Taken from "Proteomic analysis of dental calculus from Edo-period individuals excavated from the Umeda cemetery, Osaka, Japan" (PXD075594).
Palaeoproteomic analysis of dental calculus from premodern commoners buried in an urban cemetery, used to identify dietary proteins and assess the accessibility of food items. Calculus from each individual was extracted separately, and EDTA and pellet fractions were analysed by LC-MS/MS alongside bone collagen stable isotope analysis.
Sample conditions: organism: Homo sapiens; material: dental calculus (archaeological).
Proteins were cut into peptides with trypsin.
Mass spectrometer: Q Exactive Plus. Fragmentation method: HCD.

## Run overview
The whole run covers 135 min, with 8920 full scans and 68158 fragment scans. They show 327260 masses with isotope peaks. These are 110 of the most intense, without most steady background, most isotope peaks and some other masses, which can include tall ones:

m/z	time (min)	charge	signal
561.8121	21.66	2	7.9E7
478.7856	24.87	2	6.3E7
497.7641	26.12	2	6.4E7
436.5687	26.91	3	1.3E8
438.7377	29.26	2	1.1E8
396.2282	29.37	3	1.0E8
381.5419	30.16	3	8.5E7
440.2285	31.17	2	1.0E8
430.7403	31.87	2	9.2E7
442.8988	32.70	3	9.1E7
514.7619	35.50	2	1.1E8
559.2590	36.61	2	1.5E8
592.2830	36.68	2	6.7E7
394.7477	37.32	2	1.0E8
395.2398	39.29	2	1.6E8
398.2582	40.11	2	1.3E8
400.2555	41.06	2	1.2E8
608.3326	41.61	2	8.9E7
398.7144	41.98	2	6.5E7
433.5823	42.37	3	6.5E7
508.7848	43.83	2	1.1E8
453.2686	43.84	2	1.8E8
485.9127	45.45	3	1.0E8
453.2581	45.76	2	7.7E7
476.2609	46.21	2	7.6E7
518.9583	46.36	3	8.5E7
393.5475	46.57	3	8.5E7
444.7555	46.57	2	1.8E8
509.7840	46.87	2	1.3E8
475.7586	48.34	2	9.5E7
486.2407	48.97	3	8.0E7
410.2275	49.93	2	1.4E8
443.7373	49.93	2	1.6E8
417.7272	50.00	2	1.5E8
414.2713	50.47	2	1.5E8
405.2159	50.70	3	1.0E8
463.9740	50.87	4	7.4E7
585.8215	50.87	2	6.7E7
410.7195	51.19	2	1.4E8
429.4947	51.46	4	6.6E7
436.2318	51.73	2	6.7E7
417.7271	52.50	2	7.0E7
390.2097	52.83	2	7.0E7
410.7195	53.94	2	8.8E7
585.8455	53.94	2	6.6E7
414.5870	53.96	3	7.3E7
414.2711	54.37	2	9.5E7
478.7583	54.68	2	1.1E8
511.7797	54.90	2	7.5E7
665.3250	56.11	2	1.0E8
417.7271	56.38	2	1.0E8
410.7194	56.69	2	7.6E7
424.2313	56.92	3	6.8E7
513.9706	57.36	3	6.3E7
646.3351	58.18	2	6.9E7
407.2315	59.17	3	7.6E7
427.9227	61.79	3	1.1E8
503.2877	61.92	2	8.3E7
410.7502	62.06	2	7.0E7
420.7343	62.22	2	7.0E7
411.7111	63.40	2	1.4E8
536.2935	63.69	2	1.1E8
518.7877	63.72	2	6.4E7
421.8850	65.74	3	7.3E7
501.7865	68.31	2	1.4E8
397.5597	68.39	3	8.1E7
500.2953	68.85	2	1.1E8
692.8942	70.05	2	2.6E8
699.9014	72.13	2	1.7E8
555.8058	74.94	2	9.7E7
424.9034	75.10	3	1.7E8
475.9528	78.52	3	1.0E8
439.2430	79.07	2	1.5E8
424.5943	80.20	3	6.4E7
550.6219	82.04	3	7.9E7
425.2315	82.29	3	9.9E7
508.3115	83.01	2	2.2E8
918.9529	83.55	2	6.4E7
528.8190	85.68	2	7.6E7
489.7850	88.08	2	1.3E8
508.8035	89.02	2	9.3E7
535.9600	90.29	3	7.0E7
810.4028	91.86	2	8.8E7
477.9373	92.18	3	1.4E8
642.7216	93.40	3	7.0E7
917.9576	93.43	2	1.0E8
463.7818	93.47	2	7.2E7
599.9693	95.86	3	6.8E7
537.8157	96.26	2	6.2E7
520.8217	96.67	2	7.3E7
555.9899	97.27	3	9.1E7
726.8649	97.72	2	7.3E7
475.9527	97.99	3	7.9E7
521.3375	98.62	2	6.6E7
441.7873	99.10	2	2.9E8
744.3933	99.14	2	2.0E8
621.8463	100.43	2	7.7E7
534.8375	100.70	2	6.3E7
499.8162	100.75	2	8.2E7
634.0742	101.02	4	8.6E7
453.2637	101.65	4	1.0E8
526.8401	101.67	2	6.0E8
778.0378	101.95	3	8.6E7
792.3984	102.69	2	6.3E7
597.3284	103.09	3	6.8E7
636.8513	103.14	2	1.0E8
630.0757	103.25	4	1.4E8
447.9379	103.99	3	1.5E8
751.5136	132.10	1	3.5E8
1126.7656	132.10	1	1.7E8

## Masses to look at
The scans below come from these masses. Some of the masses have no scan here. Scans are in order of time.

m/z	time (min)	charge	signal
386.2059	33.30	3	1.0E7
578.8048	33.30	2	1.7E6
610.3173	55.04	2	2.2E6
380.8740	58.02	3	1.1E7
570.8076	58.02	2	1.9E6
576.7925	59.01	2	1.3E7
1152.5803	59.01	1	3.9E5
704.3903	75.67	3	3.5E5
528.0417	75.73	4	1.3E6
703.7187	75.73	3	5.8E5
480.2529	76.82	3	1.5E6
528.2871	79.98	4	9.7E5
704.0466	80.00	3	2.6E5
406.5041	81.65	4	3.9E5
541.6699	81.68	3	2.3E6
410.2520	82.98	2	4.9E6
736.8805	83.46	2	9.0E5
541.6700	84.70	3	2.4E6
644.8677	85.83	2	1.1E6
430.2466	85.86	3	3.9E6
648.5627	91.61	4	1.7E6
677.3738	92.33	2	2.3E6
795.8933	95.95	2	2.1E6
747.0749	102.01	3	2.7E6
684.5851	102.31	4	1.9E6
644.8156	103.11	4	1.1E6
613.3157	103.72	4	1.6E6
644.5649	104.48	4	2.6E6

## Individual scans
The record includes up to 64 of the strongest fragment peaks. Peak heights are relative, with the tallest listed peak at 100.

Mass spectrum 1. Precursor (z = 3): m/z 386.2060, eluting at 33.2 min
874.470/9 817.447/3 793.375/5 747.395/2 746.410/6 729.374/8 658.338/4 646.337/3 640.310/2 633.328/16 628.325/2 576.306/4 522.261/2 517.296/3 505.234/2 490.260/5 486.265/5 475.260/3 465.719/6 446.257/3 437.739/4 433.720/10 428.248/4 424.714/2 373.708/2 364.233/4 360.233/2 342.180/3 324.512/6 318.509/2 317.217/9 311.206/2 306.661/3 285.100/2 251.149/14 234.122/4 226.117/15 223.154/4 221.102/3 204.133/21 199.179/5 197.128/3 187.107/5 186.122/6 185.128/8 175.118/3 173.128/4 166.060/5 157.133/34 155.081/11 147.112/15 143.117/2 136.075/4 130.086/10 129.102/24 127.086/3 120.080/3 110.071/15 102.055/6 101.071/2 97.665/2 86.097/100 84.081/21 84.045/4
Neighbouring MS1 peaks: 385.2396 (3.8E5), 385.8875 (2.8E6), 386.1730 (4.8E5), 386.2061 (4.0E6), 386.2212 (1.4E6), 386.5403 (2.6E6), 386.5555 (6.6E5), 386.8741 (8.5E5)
Call: LLHM(+15.99)EAELGK - 99%
Peak identities: 147.112 y1; 204.133 y2; 317.217 y3; 446.257 y4; 517.296 y5; 646.337 y6; 793.375 y7; 465.719 y8^2+; 522.261 y9^2+; 364.233 b3; 640.310 b5; 129.102 y1-H2O; 130.086 y1-NH3; 186.122 y2-H2O; 187.107 y2-NH3; 428.248 y4-H2O; 628.325 y6-H2O; 729.374 y7-CH4SO; 433.720 y8-CH4SO^2+; 490.260 y9-CH4SO^2+; 199.179 a2; 223.154 int LH-CO; 251.149 int LH; 285.100 int HM(+15.99); 84.045 imm E-H2O; 84.081 imm K-NH3; 86.097 imm L/I; 102.055 imm E; 110.071 imm H

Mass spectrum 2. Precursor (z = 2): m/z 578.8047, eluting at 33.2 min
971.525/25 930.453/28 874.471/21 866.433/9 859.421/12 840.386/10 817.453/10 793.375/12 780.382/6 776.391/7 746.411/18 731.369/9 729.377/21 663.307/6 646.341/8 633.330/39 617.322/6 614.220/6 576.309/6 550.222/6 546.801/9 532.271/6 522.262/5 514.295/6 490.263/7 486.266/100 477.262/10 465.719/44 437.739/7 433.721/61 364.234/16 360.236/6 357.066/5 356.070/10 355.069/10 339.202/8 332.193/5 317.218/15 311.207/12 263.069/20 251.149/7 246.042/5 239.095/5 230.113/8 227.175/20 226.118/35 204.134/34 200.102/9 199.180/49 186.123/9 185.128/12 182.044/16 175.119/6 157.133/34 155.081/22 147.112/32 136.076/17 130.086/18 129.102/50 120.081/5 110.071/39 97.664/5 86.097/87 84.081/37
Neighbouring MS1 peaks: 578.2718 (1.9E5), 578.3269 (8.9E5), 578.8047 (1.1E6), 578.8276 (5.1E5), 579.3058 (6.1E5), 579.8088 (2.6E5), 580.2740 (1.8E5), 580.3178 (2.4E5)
Same neutral mass as scan 1, in a different charge state and at about the same time. The peaks in common include scan 1's b3, y1, y2, y3, y6, y7, y8^2+ and y9^2+.
Call: LLHM(+15.99)EAELGK - 99%
Peak identities: 147.112 y1; 204.134 y2; 317.218 y3; 646.341 y6; 793.375 y7; 465.719 y8^2+; 522.262 y9^2+; 227.175 b2; 364.234 b3; 840.386 b7; 129.102 y1-H2O; 130.086 y1-NH3; 186.123 y2-H2O; 729.377 y7-CH4SO; 866.433 y8-CH4SO; 433.721 y8-CH4SO^2+; 490.263 y9-CH4SO^2+; 576.309 b5-CH4SO; 776.391 b7-CH4SO; 199.180 a2; 546.801 precursor-CH4SO^2+; 84.081 imm K-NH3; 86.097 imm L/I; 110.071 imm H

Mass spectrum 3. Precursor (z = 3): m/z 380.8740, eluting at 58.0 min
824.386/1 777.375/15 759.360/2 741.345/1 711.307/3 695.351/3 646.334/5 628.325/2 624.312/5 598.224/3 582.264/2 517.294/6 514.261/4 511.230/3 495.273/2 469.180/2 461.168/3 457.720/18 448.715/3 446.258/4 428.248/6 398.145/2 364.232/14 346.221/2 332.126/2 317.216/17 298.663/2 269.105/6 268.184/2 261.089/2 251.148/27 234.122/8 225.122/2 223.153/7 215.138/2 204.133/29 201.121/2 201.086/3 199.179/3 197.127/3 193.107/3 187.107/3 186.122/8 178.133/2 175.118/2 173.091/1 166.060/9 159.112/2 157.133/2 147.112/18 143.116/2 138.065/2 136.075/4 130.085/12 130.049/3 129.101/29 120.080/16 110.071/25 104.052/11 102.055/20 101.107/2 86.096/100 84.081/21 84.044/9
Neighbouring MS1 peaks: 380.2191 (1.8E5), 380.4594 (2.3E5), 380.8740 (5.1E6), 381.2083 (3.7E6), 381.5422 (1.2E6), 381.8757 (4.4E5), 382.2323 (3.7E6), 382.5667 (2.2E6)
Compared with scan 2, this peptide measures about 15.99 Da lighter. Shared peaks include scan 2's b3, y1, y2, y3 and y6. Shifted by that mass, divided by the ion's charge: that scan's b7 to 824.386, y7 to 777.375, y8^2+ to 457.720, y9^2+ to 514.261.
Call: LLHMEAELGK - 99%
Peak identities: 147.112 y1; 204.133 y2; 317.216 y3; 159.112 y3^2+; 446.258 y4; 517.294 y5; 646.334 y6; 777.375 y7; 457.720 y8^2+; 514.261 y9^2+; 364.232 b3; 495.273 b4; 624.312 b5; 695.351 b6; 824.386 b7; 129.101 y1-H2O; 130.085 y1-NH3; 186.122 y2-H2O; 187.107 y2-NH3; 428.248 y4-H2O; 628.325 y6-H2O; 759.360 y7-H2O; 448.715 y8-H2O^2+; 346.221 b3-H2O; 199.179 a2; 173.091 int EA-CO; 201.086 int EA; 223.153 int LH-CO; 251.148 int LH; 261.089 int ME; 269.105 int HM; 332.126 int MEA; 398.145 int HME; 461.168 int MEAE; 469.180 int HMEA; 511.230 int LHME; 84.044 imm E-H2O; 84.081 imm K-NH3; 86.096 imm L/I; 101.107 imm K; 102.055 imm E; 104.052 imm M; 110.071 imm H

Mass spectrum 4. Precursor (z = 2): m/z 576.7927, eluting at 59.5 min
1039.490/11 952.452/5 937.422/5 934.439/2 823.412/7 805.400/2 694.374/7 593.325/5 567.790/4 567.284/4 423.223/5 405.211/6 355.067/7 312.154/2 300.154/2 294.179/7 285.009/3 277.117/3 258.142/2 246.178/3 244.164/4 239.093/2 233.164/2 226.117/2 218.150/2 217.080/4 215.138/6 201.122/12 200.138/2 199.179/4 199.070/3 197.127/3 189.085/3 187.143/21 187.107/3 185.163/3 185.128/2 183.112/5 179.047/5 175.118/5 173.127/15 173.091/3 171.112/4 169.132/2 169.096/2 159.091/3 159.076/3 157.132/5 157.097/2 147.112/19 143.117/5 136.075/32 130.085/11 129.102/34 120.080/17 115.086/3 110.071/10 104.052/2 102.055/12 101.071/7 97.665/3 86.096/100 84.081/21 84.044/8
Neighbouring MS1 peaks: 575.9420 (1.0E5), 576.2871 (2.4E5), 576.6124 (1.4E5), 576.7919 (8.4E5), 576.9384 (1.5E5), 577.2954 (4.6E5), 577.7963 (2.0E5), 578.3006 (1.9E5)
Call: ISEETGIEFK - 99%
Peak identities: 147.112 y1; 294.179 y2; 423.223 y3; 593.325 y5; 694.374 y6; 823.412 y7; 952.452 y8; 1039.490 y9; 201.122 b2; 129.102 y1-H2O; 130.085 y1-NH3; 405.211 y3-H2O; 805.400 y7-H2O; 934.439 y8-H2O; 183.112 b2-H2O; 312.154 b3-H2O; 173.127 a2; 567.790 precursor-H2O^2+; 143.117 int GI-CO; 159.076 int TG; 171.112 int GI; 189.085 int SE-CO; 199.070 int SE-H2O; 217.080 int SE; 277.117 int EF; 300.154 int GIE; 84.044 imm E-H2O; 84.081 imm K-NH3; 86.096 imm L/I; 102.055 imm E; 120.080 imm F

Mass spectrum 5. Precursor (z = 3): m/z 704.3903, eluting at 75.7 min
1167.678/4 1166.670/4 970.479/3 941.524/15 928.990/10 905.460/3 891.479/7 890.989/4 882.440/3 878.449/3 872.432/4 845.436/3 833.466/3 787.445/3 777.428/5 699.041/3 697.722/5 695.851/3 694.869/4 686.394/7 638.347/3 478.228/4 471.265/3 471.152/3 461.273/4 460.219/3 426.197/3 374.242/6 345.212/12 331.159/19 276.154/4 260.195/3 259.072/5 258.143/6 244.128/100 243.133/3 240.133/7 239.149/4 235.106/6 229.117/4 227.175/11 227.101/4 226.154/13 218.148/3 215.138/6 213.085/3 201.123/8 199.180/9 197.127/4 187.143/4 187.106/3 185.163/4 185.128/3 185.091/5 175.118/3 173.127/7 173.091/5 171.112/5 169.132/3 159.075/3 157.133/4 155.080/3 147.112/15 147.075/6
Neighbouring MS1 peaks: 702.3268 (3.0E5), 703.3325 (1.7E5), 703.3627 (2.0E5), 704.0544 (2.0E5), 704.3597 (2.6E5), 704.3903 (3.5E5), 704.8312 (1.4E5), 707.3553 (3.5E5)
Call: EAKDLVESAPKPVLEQVEK as its M+2 isotope - 90%
Peak identities: 147.112 y1; 276.154 y2; 941.524 y8; 471.265 y8^2+; 1166.670 y10; 833.466 y15^2+; 890.989 y16^2+; 872.432 b8; 258.143 y2-H2O; 426.197 b4-H2O; 638.347 b6-H2O; 173.091 a2; 1167.678 y10 M+1

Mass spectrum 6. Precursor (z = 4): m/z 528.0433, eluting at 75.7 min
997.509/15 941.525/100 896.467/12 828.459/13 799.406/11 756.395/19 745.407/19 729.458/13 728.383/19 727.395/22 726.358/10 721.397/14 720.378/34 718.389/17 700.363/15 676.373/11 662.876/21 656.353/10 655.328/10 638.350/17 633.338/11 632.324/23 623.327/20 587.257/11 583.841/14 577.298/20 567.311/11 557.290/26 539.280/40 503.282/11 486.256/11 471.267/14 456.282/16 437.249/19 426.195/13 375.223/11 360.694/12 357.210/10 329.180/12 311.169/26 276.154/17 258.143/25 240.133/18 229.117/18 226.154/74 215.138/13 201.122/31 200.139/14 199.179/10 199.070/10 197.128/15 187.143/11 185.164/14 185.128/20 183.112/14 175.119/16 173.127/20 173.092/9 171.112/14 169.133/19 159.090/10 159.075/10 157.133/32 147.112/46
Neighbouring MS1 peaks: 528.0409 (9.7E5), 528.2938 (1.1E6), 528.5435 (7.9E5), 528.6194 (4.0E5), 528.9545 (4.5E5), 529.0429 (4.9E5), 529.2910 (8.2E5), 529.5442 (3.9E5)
Call: EAKDLVESAPKPVLEQVEK - 99%
Peak identities: 147.112 y1; 276.154 y2; 375.223 y3; 503.282 y4; 632.324 y5; 745.407 y6; 941.525 y8; 471.267 y8^2+; 357.210 y9^3+; 583.841 y10^2+; 662.876 y12^2+; 727.395 y13^2+; 329.180 b3; 557.290 b5; 656.353 b6; 633.338 b12^2+; 258.143 y2-H2O; 486.256 y4-NH3; 728.383 y6-NH3; 718.389 y13-H2O^2+; 311.169 b3-H2O; 426.195 b4-H2O; 539.280 b5-H2O; 638.350 b6-H2O; 173.092 a2; 159.075 int SA; 169.133 int PV-CO; 197.128 int PV; 200.139 int AK; 201.122 int DL-CO; 226.154 int PK; 229.117 int DL; 456.282 int KDLV; 567.311 int PVLEQ

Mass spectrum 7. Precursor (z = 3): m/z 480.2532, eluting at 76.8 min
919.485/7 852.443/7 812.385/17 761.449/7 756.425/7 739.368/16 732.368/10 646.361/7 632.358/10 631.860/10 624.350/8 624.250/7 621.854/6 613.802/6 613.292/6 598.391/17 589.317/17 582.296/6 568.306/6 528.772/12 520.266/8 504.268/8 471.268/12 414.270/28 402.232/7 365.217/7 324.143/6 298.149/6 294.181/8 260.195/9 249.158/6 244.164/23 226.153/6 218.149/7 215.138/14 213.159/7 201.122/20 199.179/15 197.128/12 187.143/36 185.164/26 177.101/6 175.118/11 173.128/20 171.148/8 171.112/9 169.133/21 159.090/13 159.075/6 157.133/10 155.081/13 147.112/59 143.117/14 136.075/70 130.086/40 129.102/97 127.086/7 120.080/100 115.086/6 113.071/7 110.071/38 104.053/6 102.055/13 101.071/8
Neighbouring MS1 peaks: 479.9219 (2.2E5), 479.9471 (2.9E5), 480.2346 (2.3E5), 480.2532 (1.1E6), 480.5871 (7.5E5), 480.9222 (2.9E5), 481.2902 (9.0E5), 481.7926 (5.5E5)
Call: PVWHYENVPGLK - 99%
Peak identities: 147.112 y1; 260.195 y2; 414.270 y4; 756.425 y7; 919.485 y8; 528.772 y9^2+; 197.128 b2; 520.266 b4; 129.102 y1-H2O; 130.086 y1-NH3; 613.292 y10-NH3^2+; 169.133 a2; 102.055 imm E; 110.071 imm H; 136.075 imm Y; 159.090 imm W

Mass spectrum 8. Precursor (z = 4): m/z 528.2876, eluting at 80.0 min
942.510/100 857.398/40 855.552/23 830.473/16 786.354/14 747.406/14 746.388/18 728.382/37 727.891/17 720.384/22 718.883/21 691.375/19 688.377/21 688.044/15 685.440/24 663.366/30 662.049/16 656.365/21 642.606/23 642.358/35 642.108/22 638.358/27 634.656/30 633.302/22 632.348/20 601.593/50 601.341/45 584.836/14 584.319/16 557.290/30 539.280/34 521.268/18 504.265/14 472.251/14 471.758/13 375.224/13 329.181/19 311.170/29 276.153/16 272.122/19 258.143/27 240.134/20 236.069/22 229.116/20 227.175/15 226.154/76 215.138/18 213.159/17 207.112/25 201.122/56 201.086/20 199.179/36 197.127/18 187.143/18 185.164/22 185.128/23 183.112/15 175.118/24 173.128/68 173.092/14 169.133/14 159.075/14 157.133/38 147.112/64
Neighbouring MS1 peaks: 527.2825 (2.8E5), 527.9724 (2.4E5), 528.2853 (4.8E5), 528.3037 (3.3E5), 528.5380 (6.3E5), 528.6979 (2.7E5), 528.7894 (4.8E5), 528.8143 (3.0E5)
Relative to scan 6, the neutral mass is about 0.98 Da heavier. Recurring here: that scan's b3, b5, b6, y1, y2 and y3. Shifted by that mass, divided by the ion's charge: that scan's y4 to 504.265, y5 to 633.302, y6 to 746.388, y8 to 942.510, y8^2+ to 471.758.
Call: EAKDLVESAPKPVLEQ(+0.98)VEK - 99%
Peak identities: 147.112 y1; 276.153 y2; 375.224 y3; 504.265 y4; 633.302 y5; 746.388 y6; 942.510 y8; 471.758 y8^2+; 663.366 y12^2+; 727.891 y13^2+; 201.086 b2; 329.181 b3; 557.290 b5; 656.365 b6; 258.143 y2-H2O; 728.382 y6-H2O; 718.883 y13-H2O^2+; 311.170 b3-H2O; 539.280 b5-H2O; 173.092 a2

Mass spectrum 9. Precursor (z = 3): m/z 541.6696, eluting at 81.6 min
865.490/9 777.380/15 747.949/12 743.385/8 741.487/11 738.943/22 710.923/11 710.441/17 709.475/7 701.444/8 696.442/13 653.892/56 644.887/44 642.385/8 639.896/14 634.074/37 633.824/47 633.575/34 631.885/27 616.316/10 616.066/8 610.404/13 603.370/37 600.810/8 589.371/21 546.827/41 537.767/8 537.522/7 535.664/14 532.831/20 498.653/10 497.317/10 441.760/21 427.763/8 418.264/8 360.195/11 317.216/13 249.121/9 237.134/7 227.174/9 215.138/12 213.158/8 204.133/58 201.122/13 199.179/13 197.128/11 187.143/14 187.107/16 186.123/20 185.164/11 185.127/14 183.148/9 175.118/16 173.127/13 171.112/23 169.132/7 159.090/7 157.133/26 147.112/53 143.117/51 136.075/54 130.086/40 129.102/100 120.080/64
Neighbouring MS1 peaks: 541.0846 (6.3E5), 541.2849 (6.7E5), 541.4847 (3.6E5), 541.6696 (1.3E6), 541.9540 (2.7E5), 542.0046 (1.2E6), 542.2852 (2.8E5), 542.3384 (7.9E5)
Call: ELRRVVEPLITLGK - 45%; alternatively ELRRVVEPIITLGK - 45%
Peak identities under the best match: 147.112 y1; 204.133 y2; 317.216 y3; 418.264 y4; 741.487 y7; 498.653 y13^3+; 441.760 b7^2+; 546.827 b9^2+; 603.370 b10^2+; 653.892 b11^2+; 710.441 b12^2+; 738.943 b13^2+; 129.102 y1-H2O; 130.086 y1-NH3; 186.123 y2-H2O; 187.107 y2-NH3; 201.122 y4-NH3^2+; 865.490 b7-NH3; 644.887 b11-H2O^2+; 215.138 a2; 535.664 precursor-H2O^3+

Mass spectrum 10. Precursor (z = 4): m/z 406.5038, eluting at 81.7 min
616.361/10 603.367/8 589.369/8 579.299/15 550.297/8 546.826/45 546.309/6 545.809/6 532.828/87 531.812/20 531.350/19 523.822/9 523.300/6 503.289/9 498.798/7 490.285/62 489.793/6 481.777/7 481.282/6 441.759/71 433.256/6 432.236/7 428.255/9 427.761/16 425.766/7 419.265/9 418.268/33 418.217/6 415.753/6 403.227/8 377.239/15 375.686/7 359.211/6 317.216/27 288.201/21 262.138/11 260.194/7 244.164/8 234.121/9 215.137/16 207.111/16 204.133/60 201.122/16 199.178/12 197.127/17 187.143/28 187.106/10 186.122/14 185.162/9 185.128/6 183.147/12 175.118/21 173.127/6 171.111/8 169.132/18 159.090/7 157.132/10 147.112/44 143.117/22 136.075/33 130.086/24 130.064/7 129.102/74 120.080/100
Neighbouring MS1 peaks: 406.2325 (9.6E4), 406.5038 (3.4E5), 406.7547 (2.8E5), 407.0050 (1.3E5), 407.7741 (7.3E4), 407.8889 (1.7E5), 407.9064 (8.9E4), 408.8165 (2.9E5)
Call: ELRRVVEPLITLGK - 50%; alternatively ELRRVVEPIITLGK - 50%
Peak identities under the best match: 147.112 y1; 204.133 y2; 317.216 y3; 418.268 y4; 531.350 y5; 377.239 b6^2+; 441.759 b7^2+; 490.285 b8^2+; 546.826 b9^2+; 603.367 b10^2+; 129.102 y1-H2O; 130.086 y1-NH3; 186.122 y2-H2O; 187.106 y2-NH3; 201.122 y4-NH3^2+; 481.282 b8-H2O^2+; 481.777 b8-NH3^2+; 215.137 a2

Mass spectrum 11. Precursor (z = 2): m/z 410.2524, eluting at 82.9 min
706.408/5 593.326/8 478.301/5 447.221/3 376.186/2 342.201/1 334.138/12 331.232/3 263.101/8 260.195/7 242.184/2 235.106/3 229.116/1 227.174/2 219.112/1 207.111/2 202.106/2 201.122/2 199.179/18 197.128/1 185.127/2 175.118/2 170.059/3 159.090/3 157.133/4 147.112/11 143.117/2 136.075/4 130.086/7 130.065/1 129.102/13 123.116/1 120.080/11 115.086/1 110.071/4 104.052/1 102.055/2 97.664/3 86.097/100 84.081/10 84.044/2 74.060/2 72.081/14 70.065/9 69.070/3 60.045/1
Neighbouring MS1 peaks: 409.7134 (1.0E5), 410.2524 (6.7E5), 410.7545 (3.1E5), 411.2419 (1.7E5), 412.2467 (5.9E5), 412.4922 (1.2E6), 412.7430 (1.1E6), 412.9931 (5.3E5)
Call: IIDFALK - 95%
Peak identities: 147.112 y1; 260.195 y2; 331.232 y3; 478.301 y4; 593.326 y5; 706.408 y6; 227.174 b2; 342.201 b3; 129.102 y1-H2O; 130.086 y1-NH3; 242.184 y2-H2O; 199.179 a2; 157.133 int AL-CO; 185.127 int AL; 201.122 int ID-CO; 219.112 int FA; 229.116 int ID; 235.106 int DF-CO; 263.101 int DF; 334.138 int DFA; 376.186 int IDF; 447.221 int IDFA; 84.081 imm K-NH3; 86.097 imm L/I; 120.080 imm F

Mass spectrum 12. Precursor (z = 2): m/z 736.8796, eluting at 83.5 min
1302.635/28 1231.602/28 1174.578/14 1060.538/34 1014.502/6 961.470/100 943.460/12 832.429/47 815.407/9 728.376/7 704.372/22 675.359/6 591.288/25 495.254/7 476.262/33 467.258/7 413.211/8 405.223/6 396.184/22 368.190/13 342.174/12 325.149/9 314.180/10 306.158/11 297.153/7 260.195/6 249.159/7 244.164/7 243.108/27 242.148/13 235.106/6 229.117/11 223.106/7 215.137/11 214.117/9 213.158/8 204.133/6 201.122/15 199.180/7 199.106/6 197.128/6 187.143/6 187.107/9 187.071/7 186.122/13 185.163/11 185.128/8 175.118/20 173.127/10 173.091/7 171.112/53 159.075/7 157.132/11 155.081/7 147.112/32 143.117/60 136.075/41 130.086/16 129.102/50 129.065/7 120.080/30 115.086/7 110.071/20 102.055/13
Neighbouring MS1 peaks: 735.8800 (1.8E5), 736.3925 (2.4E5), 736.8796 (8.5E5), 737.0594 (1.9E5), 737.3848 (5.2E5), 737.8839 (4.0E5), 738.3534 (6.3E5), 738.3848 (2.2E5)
Call: AVAGNVEQLDAVMR - 99%
Peak identities: 175.118 y1; 306.158 y2; 405.223 y3; 476.262 y4; 591.288 y5; 704.372 y6; 832.429 y7; 961.470 y8; 1060.538 y9; 1174.578 y10; 1231.602 y11; 1302.635 y12; 171.112 b2; 242.148 b3; 413.211 b5; 815.407 y7-NH3; 943.460 y8-H2O; 396.184 b5-NH3; 495.254 b6-NH3; 143.117 a2; 129.065 int AG; 159.075 int DA-CO; 186.122 int NV-CO; 187.071 int DA; 201.122 int VE-CO; 214.117 int NV; 229.117 int VE; 243.108 int AGN; 342.174 int VAGN; 102.055 imm E

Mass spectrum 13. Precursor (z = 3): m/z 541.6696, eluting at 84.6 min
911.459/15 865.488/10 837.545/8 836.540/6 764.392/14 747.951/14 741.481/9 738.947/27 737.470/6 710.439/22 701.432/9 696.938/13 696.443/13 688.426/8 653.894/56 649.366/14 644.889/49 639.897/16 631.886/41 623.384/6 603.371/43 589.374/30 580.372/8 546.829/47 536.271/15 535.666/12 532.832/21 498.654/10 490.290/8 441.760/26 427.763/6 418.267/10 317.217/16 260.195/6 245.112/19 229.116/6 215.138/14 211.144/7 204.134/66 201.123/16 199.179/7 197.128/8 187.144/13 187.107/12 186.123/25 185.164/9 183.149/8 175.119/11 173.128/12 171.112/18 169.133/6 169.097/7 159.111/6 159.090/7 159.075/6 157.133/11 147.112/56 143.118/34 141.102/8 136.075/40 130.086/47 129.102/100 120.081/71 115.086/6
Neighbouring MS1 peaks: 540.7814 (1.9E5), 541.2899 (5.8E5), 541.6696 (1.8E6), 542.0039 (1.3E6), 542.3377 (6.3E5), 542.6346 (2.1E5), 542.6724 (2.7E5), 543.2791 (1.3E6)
Call: ELRRVVEPLITLGK - 50%; alternatively ELRRVVEPIITLGK - 50%
Peak identities under the best match: 147.112 y1; 204.134 y2; 317.217 y3; 159.111 y3^2+; 418.267 y4; 741.481 y7; 498.654 y13^3+; 441.760 b7^2+; 490.290 b8^2+; 546.829 b9^2+; 603.371 b10^2+; 653.894 b11^2+; 710.439 b12^2+; 738.947 b13^2+; 129.102 y1-H2O; 130.086 y1-NH3; 186.123 y2-H2O; 187.107 y2-NH3; 201.123 y4-NH3^2+; 865.488 b7-NH3; 644.889 b11-H2O^2+; 701.432 b12-H2O^2+; 215.138 a2; 535.666 precursor-H2O^3+; 143.118 int LG-CO; 171.112 int LG; 183.149 int PL-CO; 211.144 int PL; 229.116 int VE

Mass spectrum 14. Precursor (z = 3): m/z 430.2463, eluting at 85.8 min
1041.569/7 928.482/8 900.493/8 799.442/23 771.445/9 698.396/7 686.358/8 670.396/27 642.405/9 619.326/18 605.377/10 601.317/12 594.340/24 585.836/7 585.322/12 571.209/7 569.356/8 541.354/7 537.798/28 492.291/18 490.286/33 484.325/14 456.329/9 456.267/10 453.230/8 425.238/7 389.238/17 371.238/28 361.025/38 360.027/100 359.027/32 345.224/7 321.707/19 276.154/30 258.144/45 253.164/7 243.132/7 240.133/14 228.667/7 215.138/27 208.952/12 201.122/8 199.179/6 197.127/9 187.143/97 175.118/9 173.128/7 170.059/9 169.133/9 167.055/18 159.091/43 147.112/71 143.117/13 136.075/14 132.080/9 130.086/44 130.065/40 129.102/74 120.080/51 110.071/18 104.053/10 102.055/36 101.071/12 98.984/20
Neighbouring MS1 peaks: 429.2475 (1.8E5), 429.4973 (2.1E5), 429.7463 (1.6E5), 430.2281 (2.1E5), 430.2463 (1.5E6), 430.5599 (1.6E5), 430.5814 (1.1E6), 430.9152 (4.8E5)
Call: TLRIWETLEK - 99%
Peak identities: 147.112 y1; 276.154 y2; 389.238 y3; 490.286 y4; 619.326 y5; 537.798 y8^2+; 594.340 y9^2+; 215.138 b2; 371.238 b3; 484.325 b4; 670.396 b5; 799.442 b6; 900.493 b7; 129.102 y1-H2O; 130.086 y1-NH3; 258.144 y2-H2O; 601.317 y5-H2O; 197.127 b2-H2O; 187.143 a2; 456.329 a4; 642.405 a5; 771.445 a6; 243.132 int LE; 456.267 int RIW; 569.356 int LRIW; 102.055 imm E; 159.091 imm W

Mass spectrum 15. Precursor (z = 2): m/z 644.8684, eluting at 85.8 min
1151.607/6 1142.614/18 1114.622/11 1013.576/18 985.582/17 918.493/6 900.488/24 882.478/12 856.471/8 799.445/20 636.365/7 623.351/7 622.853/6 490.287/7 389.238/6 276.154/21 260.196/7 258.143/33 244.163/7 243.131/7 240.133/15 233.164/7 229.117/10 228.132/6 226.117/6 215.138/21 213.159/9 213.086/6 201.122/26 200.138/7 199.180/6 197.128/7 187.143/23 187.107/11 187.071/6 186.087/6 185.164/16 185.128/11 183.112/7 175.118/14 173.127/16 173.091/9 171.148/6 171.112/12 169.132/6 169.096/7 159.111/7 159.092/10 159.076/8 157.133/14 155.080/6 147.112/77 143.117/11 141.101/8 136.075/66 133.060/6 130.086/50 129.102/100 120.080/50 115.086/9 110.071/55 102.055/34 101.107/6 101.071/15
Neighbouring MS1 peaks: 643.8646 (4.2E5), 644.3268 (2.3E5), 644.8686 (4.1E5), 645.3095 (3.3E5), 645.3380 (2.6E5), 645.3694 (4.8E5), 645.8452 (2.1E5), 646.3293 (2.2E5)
Same neutral mass as scan 14, in a different charge state and at about the same time. Shared peaks include that scan's b2, b6, b7, y1, y2, y3 and y4.
Call: TLRIWETLEK - 99%
Peak identities: 147.112 y1; 276.154 y2; 389.238 y3; 490.287 y4; 918.493 y7; 215.138 b2; 799.445 b6; 900.488 b7; 1013.576 b8; 1142.614 b9; 129.102 y1-H2O; 130.086 y1-NH3; 258.143 y2-H2O; 197.128 b2-H2O; 882.478 b7-H2O; 187.143 a2; 985.582 a8; 1114.622 a9; 101.107 imm K; 102.055 imm E; 159.092 imm W

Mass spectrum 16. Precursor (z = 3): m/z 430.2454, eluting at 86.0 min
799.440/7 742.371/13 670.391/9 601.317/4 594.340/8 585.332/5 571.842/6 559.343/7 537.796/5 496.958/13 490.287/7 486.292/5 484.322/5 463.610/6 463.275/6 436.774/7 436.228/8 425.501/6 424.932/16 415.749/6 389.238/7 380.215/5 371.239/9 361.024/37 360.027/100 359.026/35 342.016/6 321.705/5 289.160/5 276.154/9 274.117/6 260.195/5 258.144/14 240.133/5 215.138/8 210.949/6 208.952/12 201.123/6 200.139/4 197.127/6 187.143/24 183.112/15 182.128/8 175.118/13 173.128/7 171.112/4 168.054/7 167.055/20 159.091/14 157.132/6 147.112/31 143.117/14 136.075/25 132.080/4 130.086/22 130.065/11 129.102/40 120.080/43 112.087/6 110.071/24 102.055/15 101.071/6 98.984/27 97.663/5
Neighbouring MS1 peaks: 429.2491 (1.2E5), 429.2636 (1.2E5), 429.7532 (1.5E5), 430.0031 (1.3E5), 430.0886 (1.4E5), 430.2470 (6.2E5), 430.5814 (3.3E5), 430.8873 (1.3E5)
The same precursor as scan 14 and at about the same time. The peaks in common include that scan's b4, b6, y1, y2, y3, y4, y8^2+ and y9^2+.
Call: TLRIWETLEK - 99%
Peak identities: 147.112 y1; 276.154 y2; 389.238 y3; 490.287 y4; 537.796 y8^2+; 594.340 y9^2+; 215.138 b2; 371.239 b3; 484.322 b4; 799.440 b6; 129.102 y1-H2O; 130.086 y1-NH3; 258.144 y2-H2O; 601.317 y5-H2O; 585.332 y9-H2O^2+; 197.127 b2-H2O; 187.143 a2; 102.055 imm E; 112.087 imm R-NH3; 159.091 imm W

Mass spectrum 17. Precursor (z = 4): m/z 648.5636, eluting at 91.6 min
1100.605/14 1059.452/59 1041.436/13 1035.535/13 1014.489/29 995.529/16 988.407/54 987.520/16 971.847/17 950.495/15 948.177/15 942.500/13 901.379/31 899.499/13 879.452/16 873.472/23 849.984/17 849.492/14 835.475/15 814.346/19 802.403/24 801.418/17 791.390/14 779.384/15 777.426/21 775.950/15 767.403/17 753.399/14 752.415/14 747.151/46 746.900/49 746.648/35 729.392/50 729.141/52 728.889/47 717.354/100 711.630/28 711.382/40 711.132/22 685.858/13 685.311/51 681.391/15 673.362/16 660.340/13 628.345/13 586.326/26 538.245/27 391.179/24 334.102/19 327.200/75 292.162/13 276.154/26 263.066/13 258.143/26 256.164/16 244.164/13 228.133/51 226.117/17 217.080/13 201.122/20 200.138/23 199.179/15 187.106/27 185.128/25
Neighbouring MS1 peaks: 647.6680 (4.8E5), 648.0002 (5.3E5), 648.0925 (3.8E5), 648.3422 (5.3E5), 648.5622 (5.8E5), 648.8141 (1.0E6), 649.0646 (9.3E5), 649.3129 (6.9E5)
Call: AGYKPGKDVALAM(+15.99)DVASSEFFDEK - 99%
Peak identities: 276.154 y2; 391.179 y3; 538.245 y4; 685.311 y5; 814.346 y6; 901.379 y7; 988.407 y8; 1059.452 y9; 987.520 b10; 1100.605 b11; 586.326 b12^2+; 717.354 b14^2+; 802.403 b16^2+; 258.143 y2-H2O; 1041.436 y9-H2O; 256.164 int ALA; 334.102 int AM(+15.99)D

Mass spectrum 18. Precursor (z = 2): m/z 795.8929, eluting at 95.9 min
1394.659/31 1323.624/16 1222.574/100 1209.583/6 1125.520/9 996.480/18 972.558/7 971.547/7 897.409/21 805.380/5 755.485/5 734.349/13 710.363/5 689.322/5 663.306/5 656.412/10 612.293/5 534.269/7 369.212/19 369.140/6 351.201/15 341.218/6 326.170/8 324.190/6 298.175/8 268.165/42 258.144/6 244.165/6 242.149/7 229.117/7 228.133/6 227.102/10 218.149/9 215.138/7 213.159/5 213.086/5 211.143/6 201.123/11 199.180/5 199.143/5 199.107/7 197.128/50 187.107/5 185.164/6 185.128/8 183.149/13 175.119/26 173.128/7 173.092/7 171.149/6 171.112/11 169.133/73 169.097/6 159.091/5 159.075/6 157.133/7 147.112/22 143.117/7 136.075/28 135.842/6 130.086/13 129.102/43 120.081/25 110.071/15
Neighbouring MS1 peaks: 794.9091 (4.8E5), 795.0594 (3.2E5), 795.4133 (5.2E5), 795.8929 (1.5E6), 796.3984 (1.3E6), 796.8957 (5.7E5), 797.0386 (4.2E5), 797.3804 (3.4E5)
Call: PVATPEVYAQ(+0.98)MIDR - 70%; alternatively PVATPEVYAQ(+0.98)MLDR - 25%
Peak identities under the best match: 175.119 y1; 534.269 y4; 663.306 y5; 734.349 y6; 897.409 y7; 996.480 y8; 1125.520 y9; 1222.574 y10; 1323.624 y11; 1394.659 y12; 197.128 b2; 268.165 b3; 369.212 b4; 689.322 y12-NH3^2+; 351.201 b4-H2O; 169.133 a2; 341.218 a4; 143.117 int VA-CO; 171.112 int VA; 173.092 int AT; 199.107 int TP; 201.123 int EV-CO; 227.102 int PE; 229.117 int EV; 326.170 int PEV; 136.075 imm Y

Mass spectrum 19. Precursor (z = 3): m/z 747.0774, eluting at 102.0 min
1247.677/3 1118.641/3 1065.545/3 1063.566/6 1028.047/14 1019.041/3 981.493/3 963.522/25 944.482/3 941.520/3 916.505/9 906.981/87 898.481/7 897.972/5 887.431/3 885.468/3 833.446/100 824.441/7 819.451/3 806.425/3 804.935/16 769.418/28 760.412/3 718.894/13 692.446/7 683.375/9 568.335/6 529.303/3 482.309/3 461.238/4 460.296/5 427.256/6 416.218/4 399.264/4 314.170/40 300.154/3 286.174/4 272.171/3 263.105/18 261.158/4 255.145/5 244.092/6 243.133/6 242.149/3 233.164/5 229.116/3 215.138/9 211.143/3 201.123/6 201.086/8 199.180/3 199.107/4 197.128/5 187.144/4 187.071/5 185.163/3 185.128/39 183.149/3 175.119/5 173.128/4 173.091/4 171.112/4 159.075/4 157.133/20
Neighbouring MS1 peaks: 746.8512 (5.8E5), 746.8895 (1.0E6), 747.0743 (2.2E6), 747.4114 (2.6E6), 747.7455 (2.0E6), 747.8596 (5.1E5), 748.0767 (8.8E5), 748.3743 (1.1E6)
Call: LAQ(+0.98)LFGATATESEARPLPLPR - 99%
Peak identities: 175.119 y1; 272.171 y2; 482.309 y4; 692.446 y6; 460.296 y8^2+; 568.335 y10^2+; 683.375 y12^2+; 718.894 y13^2+; 769.418 y14^2+; 804.935 y15^2+; 833.446 y16^2+; 906.981 y17^2+; 963.522 y18^2+; 1028.047 y19^2+; 1063.566 y20^2+; 185.128 b2; 314.170 b3; 427.256 b4; 255.145 y2-NH3; 1118.641 y10-NH3; 1247.677 y11-NH3; 760.412 y14-H2O^2+; 824.441 y16-H2O^2+; 897.972 y17-H2O^2+; 1019.041 y19-H2O^2+; 157.133 a2; 286.174 a3; 173.091 int AT; 183.149 int PL-CO; 201.086 int AQ(+0.98); 211.143 int PL; 215.138 int Q(+0.98)L-CO; 233.164 int LF-CO; 243.133 int Q(+0.98)L; 261.158 int LF; 461.238 int AQ(+0.98)LF; 898.481 y17-H2O^2+ M+1

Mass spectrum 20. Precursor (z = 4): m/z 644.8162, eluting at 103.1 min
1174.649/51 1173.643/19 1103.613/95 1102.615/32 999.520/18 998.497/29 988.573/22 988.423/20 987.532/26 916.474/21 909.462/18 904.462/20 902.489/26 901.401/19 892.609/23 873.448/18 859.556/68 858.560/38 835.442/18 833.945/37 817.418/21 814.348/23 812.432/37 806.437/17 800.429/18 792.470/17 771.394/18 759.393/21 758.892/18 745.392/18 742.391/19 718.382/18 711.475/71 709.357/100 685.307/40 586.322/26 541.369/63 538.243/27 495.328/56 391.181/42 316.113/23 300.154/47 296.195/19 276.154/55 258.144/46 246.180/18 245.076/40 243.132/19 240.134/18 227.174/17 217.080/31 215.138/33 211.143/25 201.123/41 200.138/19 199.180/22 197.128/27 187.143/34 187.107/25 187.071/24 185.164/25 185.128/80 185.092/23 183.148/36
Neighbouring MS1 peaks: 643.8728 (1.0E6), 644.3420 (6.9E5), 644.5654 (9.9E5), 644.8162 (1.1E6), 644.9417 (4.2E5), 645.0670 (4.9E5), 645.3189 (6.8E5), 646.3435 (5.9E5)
Call: AGYKPGKDVALAMDVASSEFFDEK as its M+1 isotope - 99%
Peak identities: 276.154 y2; 391.181 y3; 538.243 y4; 685.307 y5; 814.348 y6; 901.401 y7; 988.423 y8; 817.418 b8; 916.474 b9; 987.532 b10; 586.322 b12^2+; 709.357 b14^2+; 758.892 b15^2+; 258.144 y2-H2O; 759.393 b15^2+ M+1

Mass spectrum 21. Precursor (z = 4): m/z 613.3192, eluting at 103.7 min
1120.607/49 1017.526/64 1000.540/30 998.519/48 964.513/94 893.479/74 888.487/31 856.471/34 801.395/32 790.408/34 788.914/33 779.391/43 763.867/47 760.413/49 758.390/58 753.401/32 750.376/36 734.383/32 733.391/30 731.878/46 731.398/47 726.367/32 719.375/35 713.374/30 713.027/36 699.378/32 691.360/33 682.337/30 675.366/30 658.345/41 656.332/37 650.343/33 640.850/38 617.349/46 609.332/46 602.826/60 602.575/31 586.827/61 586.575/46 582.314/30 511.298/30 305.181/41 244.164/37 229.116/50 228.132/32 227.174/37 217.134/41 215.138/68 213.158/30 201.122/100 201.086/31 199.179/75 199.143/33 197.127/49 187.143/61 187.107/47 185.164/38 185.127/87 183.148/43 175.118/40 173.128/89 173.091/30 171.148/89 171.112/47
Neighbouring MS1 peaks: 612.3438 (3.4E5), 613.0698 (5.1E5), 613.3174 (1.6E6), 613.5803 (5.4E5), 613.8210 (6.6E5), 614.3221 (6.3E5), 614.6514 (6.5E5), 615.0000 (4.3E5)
Call: IAEYM(+15.99)NHLIDIGVAGFRLDASK as its M+1 isotope - 50%; alternatively IAEYM(+15.99)NHLIDIGVAGFRIDASK as its M+1 isotope - 50%
Peak identities under the best match: 305.181 y3; 893.479 y8; 964.513 y9; 1120.607 y11; 617.349 y12^2+; 731.398 y14^2+; 856.471 y16^2+; 609.332 y17^3+; 658.345 y18^3+; 779.391 y21^3+; 185.127 b2; 228.132 int GVA

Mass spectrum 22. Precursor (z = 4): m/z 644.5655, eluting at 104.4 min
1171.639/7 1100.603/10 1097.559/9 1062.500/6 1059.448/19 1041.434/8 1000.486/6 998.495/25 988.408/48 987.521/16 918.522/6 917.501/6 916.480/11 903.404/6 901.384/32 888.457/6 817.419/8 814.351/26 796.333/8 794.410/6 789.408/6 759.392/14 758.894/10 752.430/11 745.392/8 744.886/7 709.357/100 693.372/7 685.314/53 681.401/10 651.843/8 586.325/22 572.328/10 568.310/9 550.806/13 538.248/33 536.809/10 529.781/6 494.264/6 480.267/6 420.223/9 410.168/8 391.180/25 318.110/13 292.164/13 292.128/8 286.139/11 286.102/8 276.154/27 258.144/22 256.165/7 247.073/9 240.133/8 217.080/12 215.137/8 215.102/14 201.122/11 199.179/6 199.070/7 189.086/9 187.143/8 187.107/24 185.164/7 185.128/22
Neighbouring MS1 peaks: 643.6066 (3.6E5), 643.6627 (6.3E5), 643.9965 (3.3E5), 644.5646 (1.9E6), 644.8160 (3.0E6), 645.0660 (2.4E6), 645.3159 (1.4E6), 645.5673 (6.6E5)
Compared with scan 17, the neutral mass is about 15.99 Da lighter. The peaks in common include scan 17's b12^2+, y2, y3, y4, y5, y6, y7 and y9. Shifted by that mass, divided by the ion's charge: scan 17's b14^2+ to 709.357, b16^2+ to 794.410.
Call: AGYKPGKDVALAMDVASSEFFDEK - 99%
Peak identities: 276.154 y2; 391.180 y3; 538.248 y4; 685.314 y5; 814.351 y6; 901.384 y7; 1059.448 y9; 292.128 b3; 420.223 b4; 817.419 b8; 916.480 b9; 987.521 b10; 494.264 b10^2+; 1100.603 b11; 550.806 b11^2+; 1171.639 b12; 586.325 b12^2+; 651.843 b13^2+; 709.357 b14^2+; 758.894 b15^2+; 794.410 b16^2+; 258.144 y2-H2O; 185.128 int AL; 187.107 int DV-CO; 189.086 int SE-CO; 199.070 int SE-H2O; 215.102 int DV; 217.080 int SE; 247.073 int MD; 256.165 int ALA; 286.139 int DVA; 292.164 int YK; 318.110 int AMD; 410.168 int FFD; 568.310 int PGKDVA; 759.392 b15^2+ M+1

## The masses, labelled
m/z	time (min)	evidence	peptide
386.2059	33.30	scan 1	LLHM(+15.99)EAELGK
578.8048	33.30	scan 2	LLHM(+15.99)EAELGK
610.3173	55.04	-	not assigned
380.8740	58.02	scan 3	LLHMEAELGK
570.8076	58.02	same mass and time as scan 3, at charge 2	LLHMEAELGK
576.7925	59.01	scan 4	ISEETGIEFK
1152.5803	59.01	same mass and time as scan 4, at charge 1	ISEETGIEFK
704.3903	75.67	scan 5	EAKDLVESAPKPVLEQVEK as its M+2 isotope
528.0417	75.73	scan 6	EAKDLVESAPKPVLEQVEK
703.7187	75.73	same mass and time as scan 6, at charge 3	EAKDLVESAPKPVLEQVEK
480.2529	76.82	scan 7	PVWHYENVPGLK
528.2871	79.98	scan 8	EAKDLVESAPKPVLEQ(+0.98)VEK
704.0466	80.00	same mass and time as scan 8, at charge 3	EAKDLVESAPKPVLEQ(+0.98)VEK
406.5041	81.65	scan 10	ELRRVVEPLITLGK (I or L uncertain)
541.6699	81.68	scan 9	ELRRVVEPLITLGK (I or L uncertain)
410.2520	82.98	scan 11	IIDFALK
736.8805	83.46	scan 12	AVAGNVEQLDAVMR
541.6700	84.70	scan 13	ELRRVVEPLITLGK (I or L uncertain)
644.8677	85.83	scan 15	TLRIWETLEK
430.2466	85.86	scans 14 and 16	TLRIWETLEK
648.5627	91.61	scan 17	AGYKPGKDVALAM(+15.99)DVASSEFFDEK
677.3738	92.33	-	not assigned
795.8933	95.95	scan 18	PVATPEVYAQ(+0.98)MIDR (I or L uncertain)
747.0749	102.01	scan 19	LAQ(+0.98)LFGATATESEARPLPLPR
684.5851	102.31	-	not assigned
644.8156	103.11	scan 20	AGYKPGKDVALAMDVASSEFFDEK as its M+1 isotope
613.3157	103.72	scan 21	IAEYM(+15.99)NHLIDIGVAGFRLDASK as its M+1 isotope (I or L uncertain)
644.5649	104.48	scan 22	AGYKPGKDVALAMDVASSEFFDEK